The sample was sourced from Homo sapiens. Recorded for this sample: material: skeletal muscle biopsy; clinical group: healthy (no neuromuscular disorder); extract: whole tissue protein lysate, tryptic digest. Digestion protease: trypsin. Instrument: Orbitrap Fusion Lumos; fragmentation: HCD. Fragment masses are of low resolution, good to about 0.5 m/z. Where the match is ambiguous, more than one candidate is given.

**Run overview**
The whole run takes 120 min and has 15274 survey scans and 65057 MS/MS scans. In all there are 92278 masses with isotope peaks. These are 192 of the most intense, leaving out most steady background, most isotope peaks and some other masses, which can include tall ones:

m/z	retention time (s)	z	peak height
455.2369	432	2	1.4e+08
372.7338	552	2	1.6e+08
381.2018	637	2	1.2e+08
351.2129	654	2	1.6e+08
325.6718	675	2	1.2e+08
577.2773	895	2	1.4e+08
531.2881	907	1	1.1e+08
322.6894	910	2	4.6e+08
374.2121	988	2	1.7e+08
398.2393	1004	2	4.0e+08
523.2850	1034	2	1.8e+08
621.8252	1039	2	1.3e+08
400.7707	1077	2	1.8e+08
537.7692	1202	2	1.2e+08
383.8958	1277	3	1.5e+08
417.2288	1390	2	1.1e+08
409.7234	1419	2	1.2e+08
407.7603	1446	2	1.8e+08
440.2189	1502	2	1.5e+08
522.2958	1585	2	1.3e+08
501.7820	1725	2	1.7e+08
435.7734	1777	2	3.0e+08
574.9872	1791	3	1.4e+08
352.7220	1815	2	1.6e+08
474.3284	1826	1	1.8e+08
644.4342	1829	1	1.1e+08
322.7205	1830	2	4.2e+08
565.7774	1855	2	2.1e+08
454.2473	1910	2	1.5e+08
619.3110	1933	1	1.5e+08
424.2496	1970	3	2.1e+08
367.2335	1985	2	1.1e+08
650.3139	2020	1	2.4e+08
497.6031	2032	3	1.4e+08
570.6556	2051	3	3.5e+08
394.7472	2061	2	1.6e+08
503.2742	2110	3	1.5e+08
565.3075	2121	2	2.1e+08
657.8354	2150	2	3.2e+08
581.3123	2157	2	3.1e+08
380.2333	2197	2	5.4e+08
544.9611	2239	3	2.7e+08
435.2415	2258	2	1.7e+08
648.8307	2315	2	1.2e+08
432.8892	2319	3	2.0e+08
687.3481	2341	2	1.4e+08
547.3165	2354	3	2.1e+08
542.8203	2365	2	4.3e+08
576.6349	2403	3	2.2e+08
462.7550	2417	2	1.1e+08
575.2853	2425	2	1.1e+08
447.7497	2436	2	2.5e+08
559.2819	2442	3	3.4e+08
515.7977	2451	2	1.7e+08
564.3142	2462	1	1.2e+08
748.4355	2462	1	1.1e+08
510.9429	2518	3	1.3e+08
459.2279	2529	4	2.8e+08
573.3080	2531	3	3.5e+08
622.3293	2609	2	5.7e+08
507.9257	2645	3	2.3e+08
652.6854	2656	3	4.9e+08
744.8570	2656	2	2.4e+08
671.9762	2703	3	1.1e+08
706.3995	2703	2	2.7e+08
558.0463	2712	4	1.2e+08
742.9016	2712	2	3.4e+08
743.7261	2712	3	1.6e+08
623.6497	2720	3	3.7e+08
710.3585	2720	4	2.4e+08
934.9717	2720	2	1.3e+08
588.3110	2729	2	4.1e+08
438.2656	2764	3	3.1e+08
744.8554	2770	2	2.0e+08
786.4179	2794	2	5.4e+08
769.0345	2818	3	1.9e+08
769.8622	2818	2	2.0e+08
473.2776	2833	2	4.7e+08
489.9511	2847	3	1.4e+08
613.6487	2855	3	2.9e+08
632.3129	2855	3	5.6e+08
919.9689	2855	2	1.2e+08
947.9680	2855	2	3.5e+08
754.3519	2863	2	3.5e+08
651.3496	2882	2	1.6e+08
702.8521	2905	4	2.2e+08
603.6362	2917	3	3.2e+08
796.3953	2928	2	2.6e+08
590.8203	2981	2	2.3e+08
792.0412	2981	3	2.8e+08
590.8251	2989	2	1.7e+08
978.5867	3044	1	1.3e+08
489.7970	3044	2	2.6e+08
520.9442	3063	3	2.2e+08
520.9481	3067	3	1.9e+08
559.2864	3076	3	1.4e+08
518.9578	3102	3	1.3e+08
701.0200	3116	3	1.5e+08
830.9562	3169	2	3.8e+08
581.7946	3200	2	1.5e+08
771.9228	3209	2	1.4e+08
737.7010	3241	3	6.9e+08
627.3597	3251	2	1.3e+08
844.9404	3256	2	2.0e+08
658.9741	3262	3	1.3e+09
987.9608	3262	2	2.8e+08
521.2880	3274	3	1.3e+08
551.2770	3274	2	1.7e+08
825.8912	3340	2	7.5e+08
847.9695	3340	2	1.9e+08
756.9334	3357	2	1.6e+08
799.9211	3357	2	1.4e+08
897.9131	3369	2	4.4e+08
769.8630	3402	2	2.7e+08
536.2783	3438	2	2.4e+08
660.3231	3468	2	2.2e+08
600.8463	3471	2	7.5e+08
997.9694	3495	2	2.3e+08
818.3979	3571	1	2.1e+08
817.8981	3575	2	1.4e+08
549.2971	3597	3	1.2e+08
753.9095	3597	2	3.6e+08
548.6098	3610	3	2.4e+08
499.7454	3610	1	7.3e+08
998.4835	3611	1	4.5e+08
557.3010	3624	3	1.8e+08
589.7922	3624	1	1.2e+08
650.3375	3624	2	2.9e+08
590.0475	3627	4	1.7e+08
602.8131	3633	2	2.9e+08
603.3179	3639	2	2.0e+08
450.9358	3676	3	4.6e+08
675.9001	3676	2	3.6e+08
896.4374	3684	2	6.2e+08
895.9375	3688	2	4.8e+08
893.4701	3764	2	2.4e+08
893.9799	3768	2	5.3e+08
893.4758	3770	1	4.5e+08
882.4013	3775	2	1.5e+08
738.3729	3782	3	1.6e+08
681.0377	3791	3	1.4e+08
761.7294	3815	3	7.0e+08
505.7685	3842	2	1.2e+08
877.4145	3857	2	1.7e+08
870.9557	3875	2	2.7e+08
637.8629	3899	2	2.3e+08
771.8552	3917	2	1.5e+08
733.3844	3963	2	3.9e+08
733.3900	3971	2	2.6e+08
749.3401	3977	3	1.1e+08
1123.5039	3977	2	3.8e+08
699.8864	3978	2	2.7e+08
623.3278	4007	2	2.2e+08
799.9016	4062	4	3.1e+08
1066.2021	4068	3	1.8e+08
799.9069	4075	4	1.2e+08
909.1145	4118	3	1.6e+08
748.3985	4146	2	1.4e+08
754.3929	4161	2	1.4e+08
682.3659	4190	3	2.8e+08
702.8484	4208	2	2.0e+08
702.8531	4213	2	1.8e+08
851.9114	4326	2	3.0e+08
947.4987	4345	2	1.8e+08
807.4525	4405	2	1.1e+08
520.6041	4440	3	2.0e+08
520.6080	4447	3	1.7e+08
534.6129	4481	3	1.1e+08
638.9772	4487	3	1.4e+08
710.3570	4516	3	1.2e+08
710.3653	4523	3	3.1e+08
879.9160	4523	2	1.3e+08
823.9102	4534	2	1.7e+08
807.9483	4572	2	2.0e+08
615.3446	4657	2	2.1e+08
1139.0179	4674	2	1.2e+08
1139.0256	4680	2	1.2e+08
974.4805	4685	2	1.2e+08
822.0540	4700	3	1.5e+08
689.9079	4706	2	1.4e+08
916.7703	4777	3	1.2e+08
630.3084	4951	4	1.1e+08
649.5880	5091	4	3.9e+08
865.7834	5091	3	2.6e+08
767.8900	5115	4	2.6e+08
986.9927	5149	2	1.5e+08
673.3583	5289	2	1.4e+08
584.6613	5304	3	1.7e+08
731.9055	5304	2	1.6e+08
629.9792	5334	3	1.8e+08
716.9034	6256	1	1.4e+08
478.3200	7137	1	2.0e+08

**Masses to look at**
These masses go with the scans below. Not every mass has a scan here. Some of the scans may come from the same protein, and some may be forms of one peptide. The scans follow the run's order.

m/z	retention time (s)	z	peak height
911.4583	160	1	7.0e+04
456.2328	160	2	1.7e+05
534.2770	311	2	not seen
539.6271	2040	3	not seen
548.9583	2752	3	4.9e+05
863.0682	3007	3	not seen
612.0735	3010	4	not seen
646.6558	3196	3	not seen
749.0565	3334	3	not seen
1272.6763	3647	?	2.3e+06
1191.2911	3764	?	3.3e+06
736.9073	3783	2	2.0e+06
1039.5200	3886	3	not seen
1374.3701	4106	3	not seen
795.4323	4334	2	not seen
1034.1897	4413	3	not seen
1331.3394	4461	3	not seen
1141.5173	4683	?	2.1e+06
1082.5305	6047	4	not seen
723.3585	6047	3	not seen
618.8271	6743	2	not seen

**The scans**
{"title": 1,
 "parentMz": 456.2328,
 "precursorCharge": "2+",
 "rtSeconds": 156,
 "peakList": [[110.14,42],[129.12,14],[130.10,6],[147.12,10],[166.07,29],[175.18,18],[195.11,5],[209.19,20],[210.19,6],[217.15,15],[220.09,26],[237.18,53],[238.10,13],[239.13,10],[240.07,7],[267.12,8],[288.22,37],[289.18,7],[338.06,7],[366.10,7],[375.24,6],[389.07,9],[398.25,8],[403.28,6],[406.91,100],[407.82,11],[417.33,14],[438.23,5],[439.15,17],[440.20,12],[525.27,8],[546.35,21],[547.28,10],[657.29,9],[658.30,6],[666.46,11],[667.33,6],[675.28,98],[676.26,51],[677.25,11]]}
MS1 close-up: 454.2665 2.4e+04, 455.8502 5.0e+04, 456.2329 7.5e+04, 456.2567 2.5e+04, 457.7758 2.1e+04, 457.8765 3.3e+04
Annotated peaks:
  175.18 y1 +R
  288.22 y2 +I
  417.33 y3 +E
  546.35 y4 +E
  675.28 y5 +E
  406.91 y6^2+ +H
  237.18 b2 +VH
  366.10 b3 +E
  209.19 a2
  110.14 H immonium
  547.28 y4 iso1
  676.26 y5 iso1
Sequence: VHEEEIR, probability 0.99
Source protein: Desmin (DES, P17661)

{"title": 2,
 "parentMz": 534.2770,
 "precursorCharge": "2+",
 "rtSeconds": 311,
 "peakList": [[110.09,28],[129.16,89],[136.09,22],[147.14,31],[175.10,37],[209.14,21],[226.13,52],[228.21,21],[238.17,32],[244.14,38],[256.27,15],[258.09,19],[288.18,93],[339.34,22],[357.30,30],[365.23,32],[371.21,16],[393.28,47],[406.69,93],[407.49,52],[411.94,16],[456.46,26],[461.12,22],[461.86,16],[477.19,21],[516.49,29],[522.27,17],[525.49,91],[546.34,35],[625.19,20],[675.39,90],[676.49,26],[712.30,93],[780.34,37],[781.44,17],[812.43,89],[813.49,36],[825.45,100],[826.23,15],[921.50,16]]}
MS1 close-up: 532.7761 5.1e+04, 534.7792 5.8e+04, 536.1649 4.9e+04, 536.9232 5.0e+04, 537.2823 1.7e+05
Annotated peaks: none made
Sequence: no confident match

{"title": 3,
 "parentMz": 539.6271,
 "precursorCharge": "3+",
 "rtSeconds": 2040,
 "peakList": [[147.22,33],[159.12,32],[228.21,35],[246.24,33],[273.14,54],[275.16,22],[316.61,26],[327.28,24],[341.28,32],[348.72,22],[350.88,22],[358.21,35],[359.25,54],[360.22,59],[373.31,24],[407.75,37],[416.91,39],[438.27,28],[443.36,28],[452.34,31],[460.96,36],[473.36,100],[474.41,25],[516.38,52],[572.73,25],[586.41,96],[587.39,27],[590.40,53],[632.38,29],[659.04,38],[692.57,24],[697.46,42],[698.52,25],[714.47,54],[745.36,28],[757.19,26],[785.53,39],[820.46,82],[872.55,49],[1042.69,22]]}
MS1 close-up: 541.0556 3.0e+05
Annotated peaks:
  147.22 y1 +K
  246.24 y2 +V
  360.22 y3 +N
  473.36 y4 +L
  586.41 y5 +I
  714.47 y6 +Q
  785.53 y7 +A
  872.55 y8 +S
  1042.69 y10 +GL
  590.40 y11^2+ +H
  659.04 y12^2+ +H
  438.27 b3 +NWH
  632.38 b5 +HG
  316.61 b5^2+
  745.36 b6 +L
  373.31 b6^2+
  416.91 b7^2+ +S
  452.34 b8^2+ +A
  516.38 b9^2+ +Q
  572.73 b10^2+ +I
  228.21 y2-H2O
  407.75 b7-H2O^2+
  443.36 b8-H2O^2+
  273.14 a2
  159.12 W immonium
  474.41 y4 iso1
  587.39 y5 iso1
Sequence: NWHHGLSAQILNVK, probability 0.99
Source protein: Isoform 4 of LIM domain-binding protein 3 (LDB3, O75112-4)

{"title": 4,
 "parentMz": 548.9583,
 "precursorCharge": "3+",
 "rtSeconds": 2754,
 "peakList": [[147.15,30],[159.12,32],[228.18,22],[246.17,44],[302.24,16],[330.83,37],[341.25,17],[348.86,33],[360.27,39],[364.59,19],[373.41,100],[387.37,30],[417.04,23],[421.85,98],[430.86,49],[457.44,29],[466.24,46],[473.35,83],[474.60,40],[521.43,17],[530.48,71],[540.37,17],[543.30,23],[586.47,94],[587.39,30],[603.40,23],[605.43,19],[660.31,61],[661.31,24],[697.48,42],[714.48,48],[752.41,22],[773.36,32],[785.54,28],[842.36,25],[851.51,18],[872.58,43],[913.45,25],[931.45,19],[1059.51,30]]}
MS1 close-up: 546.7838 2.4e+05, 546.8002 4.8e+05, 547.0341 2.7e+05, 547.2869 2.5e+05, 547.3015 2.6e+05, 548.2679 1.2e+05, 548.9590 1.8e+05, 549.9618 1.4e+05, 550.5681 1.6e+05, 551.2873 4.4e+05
Against scan 3, this peptide measures about 27.99 Da heavier. Recurring here: scan 3's y1, y2, y3, y4, y5, y6, y7 and y8. Moved by the same mass, divided by the ion's charge: that scan's b5 to 660.31, b5^2+ to 330.83, b6 to 773.36, b6^2+ to 387.37, b7^2+ to 430.86.
Annotated peaks:
  147.15 y1 +K
  246.17 y2 +V
  360.27 y3 +N
  473.35 y4 +L
  586.47 y5 +I
  714.48 y6 +Q
  785.54 y7 +A
  872.58 y8 +S
  752.41 y13^2+
  603.40 b4
  302.24 b4^2+
  660.31 b5 +G
  330.83 b5^2+
  773.36 b6 +L
  387.37 b6^2+
  430.86 b7^2+ +S
  931.45 b8 +A
  1059.51 b9 +Q
  530.48 b9^2+
  228.18 y2-H2O
  697.48 y6-NH3
  842.36 b7-H2O
  421.85 b7-H2O^2+
  913.45 b8-H2O
  457.44 b8-H2O^2+
  521.43 b9-H2O^2+
  466.24 b3 or b8^2+
  543.30 prec-H2O^3+
  159.12 W immonium
  587.39 y5 iso1
  661.31 b5 iso1
Sequence: [+27.9949]-NWHHGLSAQILNVK, probability 0.85
Source protein: Isoform 4 of LIM domain-binding protein 3 (LDB3, O75112-4)

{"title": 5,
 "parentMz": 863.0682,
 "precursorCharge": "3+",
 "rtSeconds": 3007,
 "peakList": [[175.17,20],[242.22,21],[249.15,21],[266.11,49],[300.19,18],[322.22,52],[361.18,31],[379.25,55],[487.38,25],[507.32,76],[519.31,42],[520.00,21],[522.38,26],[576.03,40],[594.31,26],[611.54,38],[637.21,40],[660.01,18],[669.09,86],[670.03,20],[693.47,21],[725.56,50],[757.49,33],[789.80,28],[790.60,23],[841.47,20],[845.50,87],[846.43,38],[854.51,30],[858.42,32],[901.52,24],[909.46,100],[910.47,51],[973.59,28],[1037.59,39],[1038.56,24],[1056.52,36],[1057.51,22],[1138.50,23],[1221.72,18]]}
Annotated peaks:
  175.17 y1 +R
  322.22 y2 +M[+15.9949]
  522.38 y4 +SL
  637.21 y5 +D
  909.46 y8 +GTN
  1037.59 y9 +K
  519.31 y9^2+
  576.03 y10^2+ +L
  1221.72 y11 +A
  611.54 y11^2+
  669.09 y12^2+ +D
  725.56 y13^2+ +I
  789.80 y14^2+ +E
  266.11 b2 +HQ
  379.25 b3 +I
  507.32 b4 +Q
  594.31 b5 +S
  757.49 b6 +Y
  858.42 b7 +T
  1138.50 b9 +C[+47.9847]E
  249.15 b2-NH3
  841.47 b7-NH3
  910.47 y8 iso1
  1038.56 y9 iso1
Sequence: HQIQSYTC[+47.9847]EIDALKGTNDSLM[+15.9949]R, probability 0.85
Source protein: Desmin (DES, P17661)

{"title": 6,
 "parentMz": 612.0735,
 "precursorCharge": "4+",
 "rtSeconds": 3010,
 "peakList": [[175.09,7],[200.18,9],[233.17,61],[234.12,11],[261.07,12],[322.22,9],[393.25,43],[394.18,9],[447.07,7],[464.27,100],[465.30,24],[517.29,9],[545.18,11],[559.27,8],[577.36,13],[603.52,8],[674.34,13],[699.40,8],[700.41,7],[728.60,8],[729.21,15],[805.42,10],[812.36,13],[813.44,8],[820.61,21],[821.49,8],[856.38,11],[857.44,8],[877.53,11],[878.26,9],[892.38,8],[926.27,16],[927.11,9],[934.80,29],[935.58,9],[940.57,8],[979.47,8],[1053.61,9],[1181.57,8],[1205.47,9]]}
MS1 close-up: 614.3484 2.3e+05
Annotated peaks:
  175.09 y1 +R
  322.22 y2 +F
  393.25 y3 +A
  464.27 y4 +A
  577.36 y5 +L
  805.42 y7 +NN
  545.18 y14^3+
  200.18 b2 +AK
  699.40 b6
  940.57 b8 +IQ
  1053.61 b9 +L
  1181.57 b10 +K
  820.61 b14^2+
  877.53 b15^2+ +N
  934.80 b16^2+ +N
  674.34 y6-NH3
  394.18 y3 iso1
  465.30 y4 iso1
Sequence: AKLQEEIQLKEEAENNLAAFR at M+1, probability 0.65 or AKLQEEIQLKEEAENN[+0.9840]LAAFR, probability 0.20 or AKLQEEIQLKEEAEN[+0.9840]NLAAFR, probability 0.05
Source protein: Desmin (DES, P17661)

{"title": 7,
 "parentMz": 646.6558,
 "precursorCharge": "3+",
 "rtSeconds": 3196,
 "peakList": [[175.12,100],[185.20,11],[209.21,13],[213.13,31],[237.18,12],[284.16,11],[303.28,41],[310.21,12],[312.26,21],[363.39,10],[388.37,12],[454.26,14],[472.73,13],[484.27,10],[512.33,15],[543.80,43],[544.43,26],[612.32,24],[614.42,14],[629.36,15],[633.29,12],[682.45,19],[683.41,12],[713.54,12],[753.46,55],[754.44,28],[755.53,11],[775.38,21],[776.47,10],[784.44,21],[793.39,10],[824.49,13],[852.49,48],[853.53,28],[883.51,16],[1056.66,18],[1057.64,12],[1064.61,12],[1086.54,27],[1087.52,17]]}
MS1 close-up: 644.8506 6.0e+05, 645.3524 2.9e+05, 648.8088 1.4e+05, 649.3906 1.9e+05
Annotated peaks:
  175.12 y1 +R
  303.28 y2 +K
  454.26 y3 +C[+47.9847]
  612.32 y5 +SA
  775.38 y6 +Y
  388.37 y6^2+
  1086.54 y9 +PDV
  543.80 y9^2+
  512.33 b5
  682.45 b7 +GI
  753.46 b8 +A
  852.49 b9 +V
  1064.61 b11 +PD
  484.27 a5
  754.44 b8 iso1
  776.47 y6 iso1
  853.53 b9 iso1
  1087.52 y9 iso1
Sequence: GFGHIGIAVPDVYSAC[+47.9847]KR, probability 0.85
Source protein: Lactoylglutathione lyase (GLO1, Q04760)

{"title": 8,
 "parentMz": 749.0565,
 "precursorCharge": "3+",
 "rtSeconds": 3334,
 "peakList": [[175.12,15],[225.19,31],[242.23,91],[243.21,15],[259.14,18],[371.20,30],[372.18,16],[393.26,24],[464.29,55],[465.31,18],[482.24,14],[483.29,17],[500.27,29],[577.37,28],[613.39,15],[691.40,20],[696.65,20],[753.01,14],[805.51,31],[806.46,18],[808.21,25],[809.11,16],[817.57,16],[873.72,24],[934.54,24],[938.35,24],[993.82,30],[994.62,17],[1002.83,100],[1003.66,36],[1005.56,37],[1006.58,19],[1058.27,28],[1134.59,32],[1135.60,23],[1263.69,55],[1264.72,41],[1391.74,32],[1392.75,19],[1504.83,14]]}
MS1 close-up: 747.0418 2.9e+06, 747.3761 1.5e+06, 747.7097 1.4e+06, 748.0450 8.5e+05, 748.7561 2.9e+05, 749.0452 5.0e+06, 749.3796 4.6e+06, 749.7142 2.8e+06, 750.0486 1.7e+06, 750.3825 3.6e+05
Annotated peaks:
  175.12 y1 +R
  393.26 y3 +AF
  464.29 y4 +A
  577.37 y5 +L
  691.40 y6 +N
  805.51 y7 +N
  934.54 y8 +E
  1005.56 y9 +A
  1134.59 y10 +E
  1263.69 y11 +E
  1391.74 y12 +K
  696.65 y12^2+
  1504.83 y13 +L
  753.01 y13^2+
  873.72 y15^2+ +IQ
  938.35 y16^2+ +E
  1002.83 y17^2+ +E
  242.23 b2 +LQ
  371.20 b3 +E
  500.27 b4 +E
  613.39 b5 +I
  225.19 b2-NH3
  482.24 b4-H2O
  483.29 b4-NH3
  465.31 y4 iso1
  806.46 y7 iso1
  1006.58 y9 iso1
  1135.60 y10 iso1
  1264.72 y11 iso1
  1392.75 y12 iso1
Sequence: LQEEIQLKEEAENNLAAFR, probability 0.99
Source protein: Desmin (DES, P17661)

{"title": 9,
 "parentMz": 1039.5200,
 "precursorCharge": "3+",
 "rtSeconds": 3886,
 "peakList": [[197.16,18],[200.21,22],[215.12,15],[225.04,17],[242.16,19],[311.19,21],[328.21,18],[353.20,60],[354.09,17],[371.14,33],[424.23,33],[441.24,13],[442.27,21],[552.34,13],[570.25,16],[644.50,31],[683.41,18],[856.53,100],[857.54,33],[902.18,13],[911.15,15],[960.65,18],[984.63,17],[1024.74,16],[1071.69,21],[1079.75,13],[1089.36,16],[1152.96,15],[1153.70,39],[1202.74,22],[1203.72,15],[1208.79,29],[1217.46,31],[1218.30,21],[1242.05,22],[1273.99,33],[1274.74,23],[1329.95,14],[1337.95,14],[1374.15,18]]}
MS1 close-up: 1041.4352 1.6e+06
Annotated peaks:
  644.50 y6
  856.53 y8 +PD
  984.63 y9 +K
  1071.69 y10 +S
  1202.74 y11 +M
  911.15 y16^2+
  960.65 y17^2+ +V
  1024.74 y18^2+ +Q
  1152.96 y20^2+ +EQ
  1217.46 y21^2+ +Q
  1273.99 y22^2+ +L
  1337.95 y23^2+ +Q
  371.14 b3 +ELQ
  442.27 b4 +A
  570.25 b5 +Q
  683.41 b6 +L
  902.18 y16-H2O^2+
  1079.75 y19-H2O^2+
  353.20 b3-H2O
  424.23 b4-H2O
  552.34 b5-H2O
  215.12 a2
  354.09 b3-H2O iso1
  857.54 y8 iso1
  1203.72 y11 iso1
Sequence: ELQAQLQEQQVQVEM[+15.9949]DMSKPDLTAALR at M+1, probability 0.70 or ELQAQLQEQ[+0.9840]QVQVEM[+15.9949]DMSKPDLTAALR, probability 0.05 or ELQAQLQEQQ[+0.9840]VQVEM[+15.9949]DMSKPDLTAALR, probability 0.05
Source protein: Desmin (DES, P17661)

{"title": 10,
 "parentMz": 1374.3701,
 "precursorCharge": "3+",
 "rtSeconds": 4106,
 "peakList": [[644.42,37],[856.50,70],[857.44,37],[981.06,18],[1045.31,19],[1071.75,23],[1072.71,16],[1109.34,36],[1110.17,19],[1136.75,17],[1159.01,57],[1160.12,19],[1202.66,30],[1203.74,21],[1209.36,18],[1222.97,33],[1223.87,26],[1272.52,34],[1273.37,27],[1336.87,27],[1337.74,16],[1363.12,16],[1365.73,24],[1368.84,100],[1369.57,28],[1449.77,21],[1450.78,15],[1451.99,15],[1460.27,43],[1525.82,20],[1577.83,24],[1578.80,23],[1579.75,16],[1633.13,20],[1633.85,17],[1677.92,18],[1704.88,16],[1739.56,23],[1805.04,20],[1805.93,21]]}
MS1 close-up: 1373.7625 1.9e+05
Annotated peaks:
  644.42 y6
  856.50 y8 +PD
  1071.75 y10 +SK
  1202.66 y11 +M
  1577.83 y14 +EMD
  1805.04 y16 +QV
  1365.73 y24^2+
  981.06 b16^2+
  1109.34 b18^2+ +Q[+0.9840]Q
  1159.01 b19^2+ +V
  1222.97 b20^2+ +Q
  1272.52 b21^2+ +V
  1460.27 b24^2+ +EMD
  1525.82 b25^2+ +M
  1633.13 b27^2+ +SK
  1739.56 b29^2+ +PD
  1136.75 y20-H2O^2+
  857.44 y8 iso1
  1072.71 y10 iso1
  1203.74 y11 iso1
  1578.80 y14 iso1
  1805.93 y16 iso1
Sequence: KVHEEEIRELQAQLQEQ[+0.9840]QVQVEMDMSKPDLTAALR, probability 0.25 or KVHEEEIRELQAQLQEQQ[+0.9840]VQVEMDMSKPDLTAALR, probability 0.20 or KVHEEEIRELQAQ[+0.9840]LQEQQVQVEMDMSKPDLTAALR, probability 0.15 or KVHEEEIRELQAQLQ[+0.9840]EQQVQVEMDMSKPDLTAALR, probability 0.10
Same sequence; the site is what is uncertain.
Source protein: Desmin (DES, P17661), if the peptide is right

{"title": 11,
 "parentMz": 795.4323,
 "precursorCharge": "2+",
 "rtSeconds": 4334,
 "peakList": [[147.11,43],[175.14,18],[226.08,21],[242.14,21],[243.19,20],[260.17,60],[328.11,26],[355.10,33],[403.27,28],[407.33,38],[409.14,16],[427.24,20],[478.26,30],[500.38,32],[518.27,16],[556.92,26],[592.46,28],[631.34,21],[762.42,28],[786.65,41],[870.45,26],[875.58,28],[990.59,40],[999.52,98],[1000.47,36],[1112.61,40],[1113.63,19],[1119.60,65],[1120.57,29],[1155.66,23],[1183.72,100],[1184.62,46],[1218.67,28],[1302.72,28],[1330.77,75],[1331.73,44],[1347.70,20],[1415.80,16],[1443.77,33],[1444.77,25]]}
Annotated peaks:
  147.11 y1 +K
  260.17 y2 +L
  407.33 y3 +F
  478.26 y4 +A
  427.24 b3 +[+27.9949]-RIE
  870.45 b7
  999.52 b8 +E
  500.38 b8^2+
  1112.61 b9 +I
  556.92 b9^2+
  1183.72 b10 +A
  592.46 b10^2+
  1330.77 b11 +F
  1443.77 b12 +L
  242.14 y2-H2O
  409.14 b3-H2O
  1155.66 a10
  1302.72 a11
  1415.80 a12
  786.65 prec-H2O^2+
  1000.47 b8 iso1
  1113.63 b9 iso1
  1184.62 b10 iso1
  1331.73 b11 iso1
  1444.77 b12 iso1
Sequence: [+27.9949]-RIESLNEEIAFLK, probability 0.40
Source protein: Desmin (DES, P17661), if the peptide is right

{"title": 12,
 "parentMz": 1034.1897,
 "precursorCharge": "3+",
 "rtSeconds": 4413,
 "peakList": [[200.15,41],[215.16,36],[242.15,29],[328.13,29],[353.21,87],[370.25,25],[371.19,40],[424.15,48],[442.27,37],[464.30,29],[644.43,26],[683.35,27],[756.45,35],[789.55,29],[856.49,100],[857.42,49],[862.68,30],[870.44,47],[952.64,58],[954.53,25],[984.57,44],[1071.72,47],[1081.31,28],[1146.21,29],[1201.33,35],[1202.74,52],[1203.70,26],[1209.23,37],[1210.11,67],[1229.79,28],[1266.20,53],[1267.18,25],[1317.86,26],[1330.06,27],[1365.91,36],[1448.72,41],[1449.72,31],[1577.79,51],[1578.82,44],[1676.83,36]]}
Annotated peaks:
  644.43 y6
  856.49 y8 +PD
  984.57 y9 +K
  1071.72 y10 +S
  1202.74 y11 +M
  1317.86 y12 +D
  1448.72 y13 +M
  1577.79 y14 +E
  789.55 y14^2+
  1676.83 y15 +V
  952.64 y17^2+ +VQ
  1209.23 y21^2+
  1330.06 y23^2+ +QL
  371.19 b3 +ELQ
  442.27 b4 +A
  683.35 b6 +QL
  353.21 b3-H2O
  215.16 a2
  857.42 y8 iso1
  1203.70 y11 iso1
  1449.72 y13 iso1
  1578.82 y14 iso1
Sequence: ELQAQLQEQQVQVEMDMSKPDLTAALR at M+1, probability 0.60 or ELQAQLQEQQ[+0.9840]VQVEMDMSKPDLTAALR, probability 0.10 or ELQAQLQEQ[+0.9840]QVQVEMDMSKPDLTAALR, probability 0.10
Source protein: Desmin (DES, P17661), if the peptide is right

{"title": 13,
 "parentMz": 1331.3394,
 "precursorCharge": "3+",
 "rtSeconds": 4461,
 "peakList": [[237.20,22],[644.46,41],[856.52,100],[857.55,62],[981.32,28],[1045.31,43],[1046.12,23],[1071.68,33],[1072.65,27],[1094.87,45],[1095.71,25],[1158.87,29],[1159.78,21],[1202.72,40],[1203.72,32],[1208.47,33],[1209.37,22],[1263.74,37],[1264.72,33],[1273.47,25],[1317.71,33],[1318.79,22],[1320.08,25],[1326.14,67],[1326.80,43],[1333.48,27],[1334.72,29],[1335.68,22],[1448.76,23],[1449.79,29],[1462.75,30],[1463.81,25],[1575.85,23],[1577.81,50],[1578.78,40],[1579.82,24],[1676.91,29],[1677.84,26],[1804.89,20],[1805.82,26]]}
Annotated peaks:
  644.46 y6
  856.52 y8 +PD
  1071.68 y10 +SK
  1202.72 y11 +M
  1317.71 y12 +D
  1448.76 y13 +M
  1577.81 y14 +E
  1676.91 y15 +V
  1804.89 y16 +Q
  237.20 b2 +VH
  1263.74 b10
  1334.72 b11 +A
  1462.75 b12 +Q
  1575.85 b13 +L
  981.32 b16^2+ +QEQ
  1045.31 b17^2+ +Q
  1094.87 b18^2+ +V
  1158.87 b19^2+ +Q
  1208.47 b20^2+ +V
  1273.47 b33^3+
  857.55 y8 iso1
  1072.65 y10 iso1
  1203.72 y11 iso1
  1264.72 b10 iso1
  1318.79 y12 iso1
  1335.68 b11 iso1
  1463.81 b12 iso1
  1578.78 y14 iso1
  1677.84 y15 iso1
Sequence: VHEEEIRELQAQLQEQQVQVEMDMSKPDLTAALR, probability 0.90
Source protein: Desmin (DES, P17661)

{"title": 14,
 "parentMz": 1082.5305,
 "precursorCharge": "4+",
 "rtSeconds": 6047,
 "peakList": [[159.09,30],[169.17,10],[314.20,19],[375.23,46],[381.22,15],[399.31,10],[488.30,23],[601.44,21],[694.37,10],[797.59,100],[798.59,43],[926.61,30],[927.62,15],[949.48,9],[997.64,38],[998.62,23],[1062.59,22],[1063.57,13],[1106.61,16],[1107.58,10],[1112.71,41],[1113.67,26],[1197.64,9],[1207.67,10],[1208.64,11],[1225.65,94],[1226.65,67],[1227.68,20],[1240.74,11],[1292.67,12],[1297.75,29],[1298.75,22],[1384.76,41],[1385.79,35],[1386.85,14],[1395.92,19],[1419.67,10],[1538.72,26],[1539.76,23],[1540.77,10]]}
Annotated peaks:
  375.23 y3 +SLR
  488.30 y4 +I
  601.44 y5 +L
  797.59 y7 +PV
  399.31 y7^2+
  926.61 y8 +E
  997.64 y9 +A
  1112.71 y10 +D
  1240.74 y11 +Q
  1297.75 y12 +G
  1384.76 y13 +S
  949.48 b8
  1062.59 b9 +L
  1225.65 b10 +Y
  1538.72 b13 +PDT
  314.20 b3-NH3
  1207.67 b10-H2O
  1208.64 b10-NH3
  1419.67 b12-H2O
  1197.64 a10
  159.09 W immonium
  798.59 y7 iso1
  927.62 y8 iso1
  998.62 y9 iso1
  1063.57 b9 iso1
  1113.67 y10 iso1
  1226.65 b10 iso1
  1298.75 y12 iso1
  1385.79 y13 iso1
  1539.76 b13 iso1
Sequence: KSDLFQDDLYPDTPGPEPALEADEWLSGQDAEPVLISLR, probability 0.90
Source protein: Coronin-6 (CORO6, Q6QEF8)

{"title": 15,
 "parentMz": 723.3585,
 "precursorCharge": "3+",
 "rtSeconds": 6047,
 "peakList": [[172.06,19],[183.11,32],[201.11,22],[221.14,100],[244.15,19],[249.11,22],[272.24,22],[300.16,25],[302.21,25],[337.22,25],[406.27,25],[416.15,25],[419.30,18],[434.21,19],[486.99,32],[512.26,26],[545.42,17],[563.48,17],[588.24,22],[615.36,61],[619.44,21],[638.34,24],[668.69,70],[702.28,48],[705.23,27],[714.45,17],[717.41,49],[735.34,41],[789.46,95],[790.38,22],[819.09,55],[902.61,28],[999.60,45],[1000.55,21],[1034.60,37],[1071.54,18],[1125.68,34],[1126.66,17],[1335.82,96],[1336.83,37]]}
Annotated peaks:
  272.24 y2 +PR
  419.30 y3 +F
  615.36 y5 +PV
  702.28 y6 +S
  789.46 y7 +S
  902.61 y8 +L
  999.60 y9 +P
  249.11 b2 +TF
  434.21 b5 +GGA
  588.24 b7 +PG
  735.34 b8 +F
  1125.68 y11-H3PO4
  563.48 y11-H3PO4^2+
  416.15 b5-H2O
  1071.54 b12-H3PO4
  221.14 a2
  406.27 a5
  668.69 y12^2+ or y13-H3PO4^2+
  819.09 y16-H3PO4^2+ or y15^2+
  790.38 y7 iso1
  1000.55 y9 iso1
  1126.66 y11-H3PO4 iso1
Sequence: TFGGAPGFPLGS[+79.9663]PLSSPVFPR, probability 0.95
Source protein: Desmin (DES, P17661)

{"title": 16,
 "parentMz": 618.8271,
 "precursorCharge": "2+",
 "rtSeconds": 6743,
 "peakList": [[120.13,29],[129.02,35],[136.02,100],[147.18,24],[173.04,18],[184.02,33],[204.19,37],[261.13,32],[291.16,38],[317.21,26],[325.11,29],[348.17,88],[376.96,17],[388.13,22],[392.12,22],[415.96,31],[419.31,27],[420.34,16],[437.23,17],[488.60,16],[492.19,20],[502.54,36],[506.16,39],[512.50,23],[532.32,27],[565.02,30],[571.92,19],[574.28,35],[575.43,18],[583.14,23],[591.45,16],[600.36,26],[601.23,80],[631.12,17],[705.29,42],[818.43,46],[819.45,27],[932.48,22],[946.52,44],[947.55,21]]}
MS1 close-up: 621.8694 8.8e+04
Annotated peaks:
  147.18 y1 +K
  204.19 y2 +G
  317.21 y3 +L
  388.13 y4 +A
  574.28 y5 +W
  705.29 y6 +M
  818.43 y7 +L
  946.52 y9 +GA
  291.16 b2 +[+27.9949]-VY
  348.17 b3 +G
  419.31 b4 +A
  532.32 b5 +L
  129.02 y1-H2O
  136.02 Y immonium
  819.45 y7 iso1
  947.55 y9 iso1
Sequence: [+27.9949]-VYGALMWALGK, probability 0.85
Source protein: EH domain-containing protein 2 (EHD2, Q9NZN4)

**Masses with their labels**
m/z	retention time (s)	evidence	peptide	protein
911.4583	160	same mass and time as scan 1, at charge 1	VHEEEIR	DES
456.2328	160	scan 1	VHEEEIR	DES
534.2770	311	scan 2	unknown	-
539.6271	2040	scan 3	NWHHGLSAQILNVK	LDB3
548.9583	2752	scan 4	[+27.9949]-NWHHGLSAQILNVK	LDB3
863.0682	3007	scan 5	HQIQSYTC[+47.9847]EIDALKGTNDSLM[+15.9949]R	DES
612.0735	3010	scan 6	AKLQEEIQLKEEAENNLAAFR at M+1 (modification uncertain)	DES
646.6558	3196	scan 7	GFGHIGIAVPDVYSAC[+47.9847]KR	GLO1
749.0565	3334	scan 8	LQEEIQLKEEAENNLAAFR	DES
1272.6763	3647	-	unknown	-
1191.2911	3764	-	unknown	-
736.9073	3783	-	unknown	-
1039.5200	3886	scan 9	ELQAQLQEQQVQVEM[+15.9949]DMSKPDLTAALR at M+1 (modification uncertain)	DES
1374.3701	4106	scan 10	KVHEEEIRELQAQLQEQ[+0.9840]QVQVEMDMSKPDLTAALR (only a guess)	DES, if the peptide is right
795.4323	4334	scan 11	[+27.9949]-RIESLNEEIAFLK (only a guess)	DES, if the peptide is right
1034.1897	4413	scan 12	ELQAQLQEQQVQVEMDMSKPDLTAALR at M+1 (uncertain)	DES, if the peptide is right
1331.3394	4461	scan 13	VHEEEIRELQAQLQEQQVQVEMDMSKPDLTAALR	DES
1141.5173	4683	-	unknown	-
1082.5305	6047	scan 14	KSDLFQDDLYPDTPGPEPALEADEWLSGQDAEPVLISLR	CORO6
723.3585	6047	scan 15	TFGGAPGFPLGS[+79.9663]PLSSPVFPR	DES
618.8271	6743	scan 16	[+27.9949]-VYGALMWALGK	EHD2

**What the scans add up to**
- Scans 1, 5, 6, 8, 9, 13 and 15: 7 peptides of Desmin (DES, P17661). These scans cover residues 17-37, 192-212, 242-275 and 326-347 of its 470 residues. Scans 10, 11 and 12 may belong here too.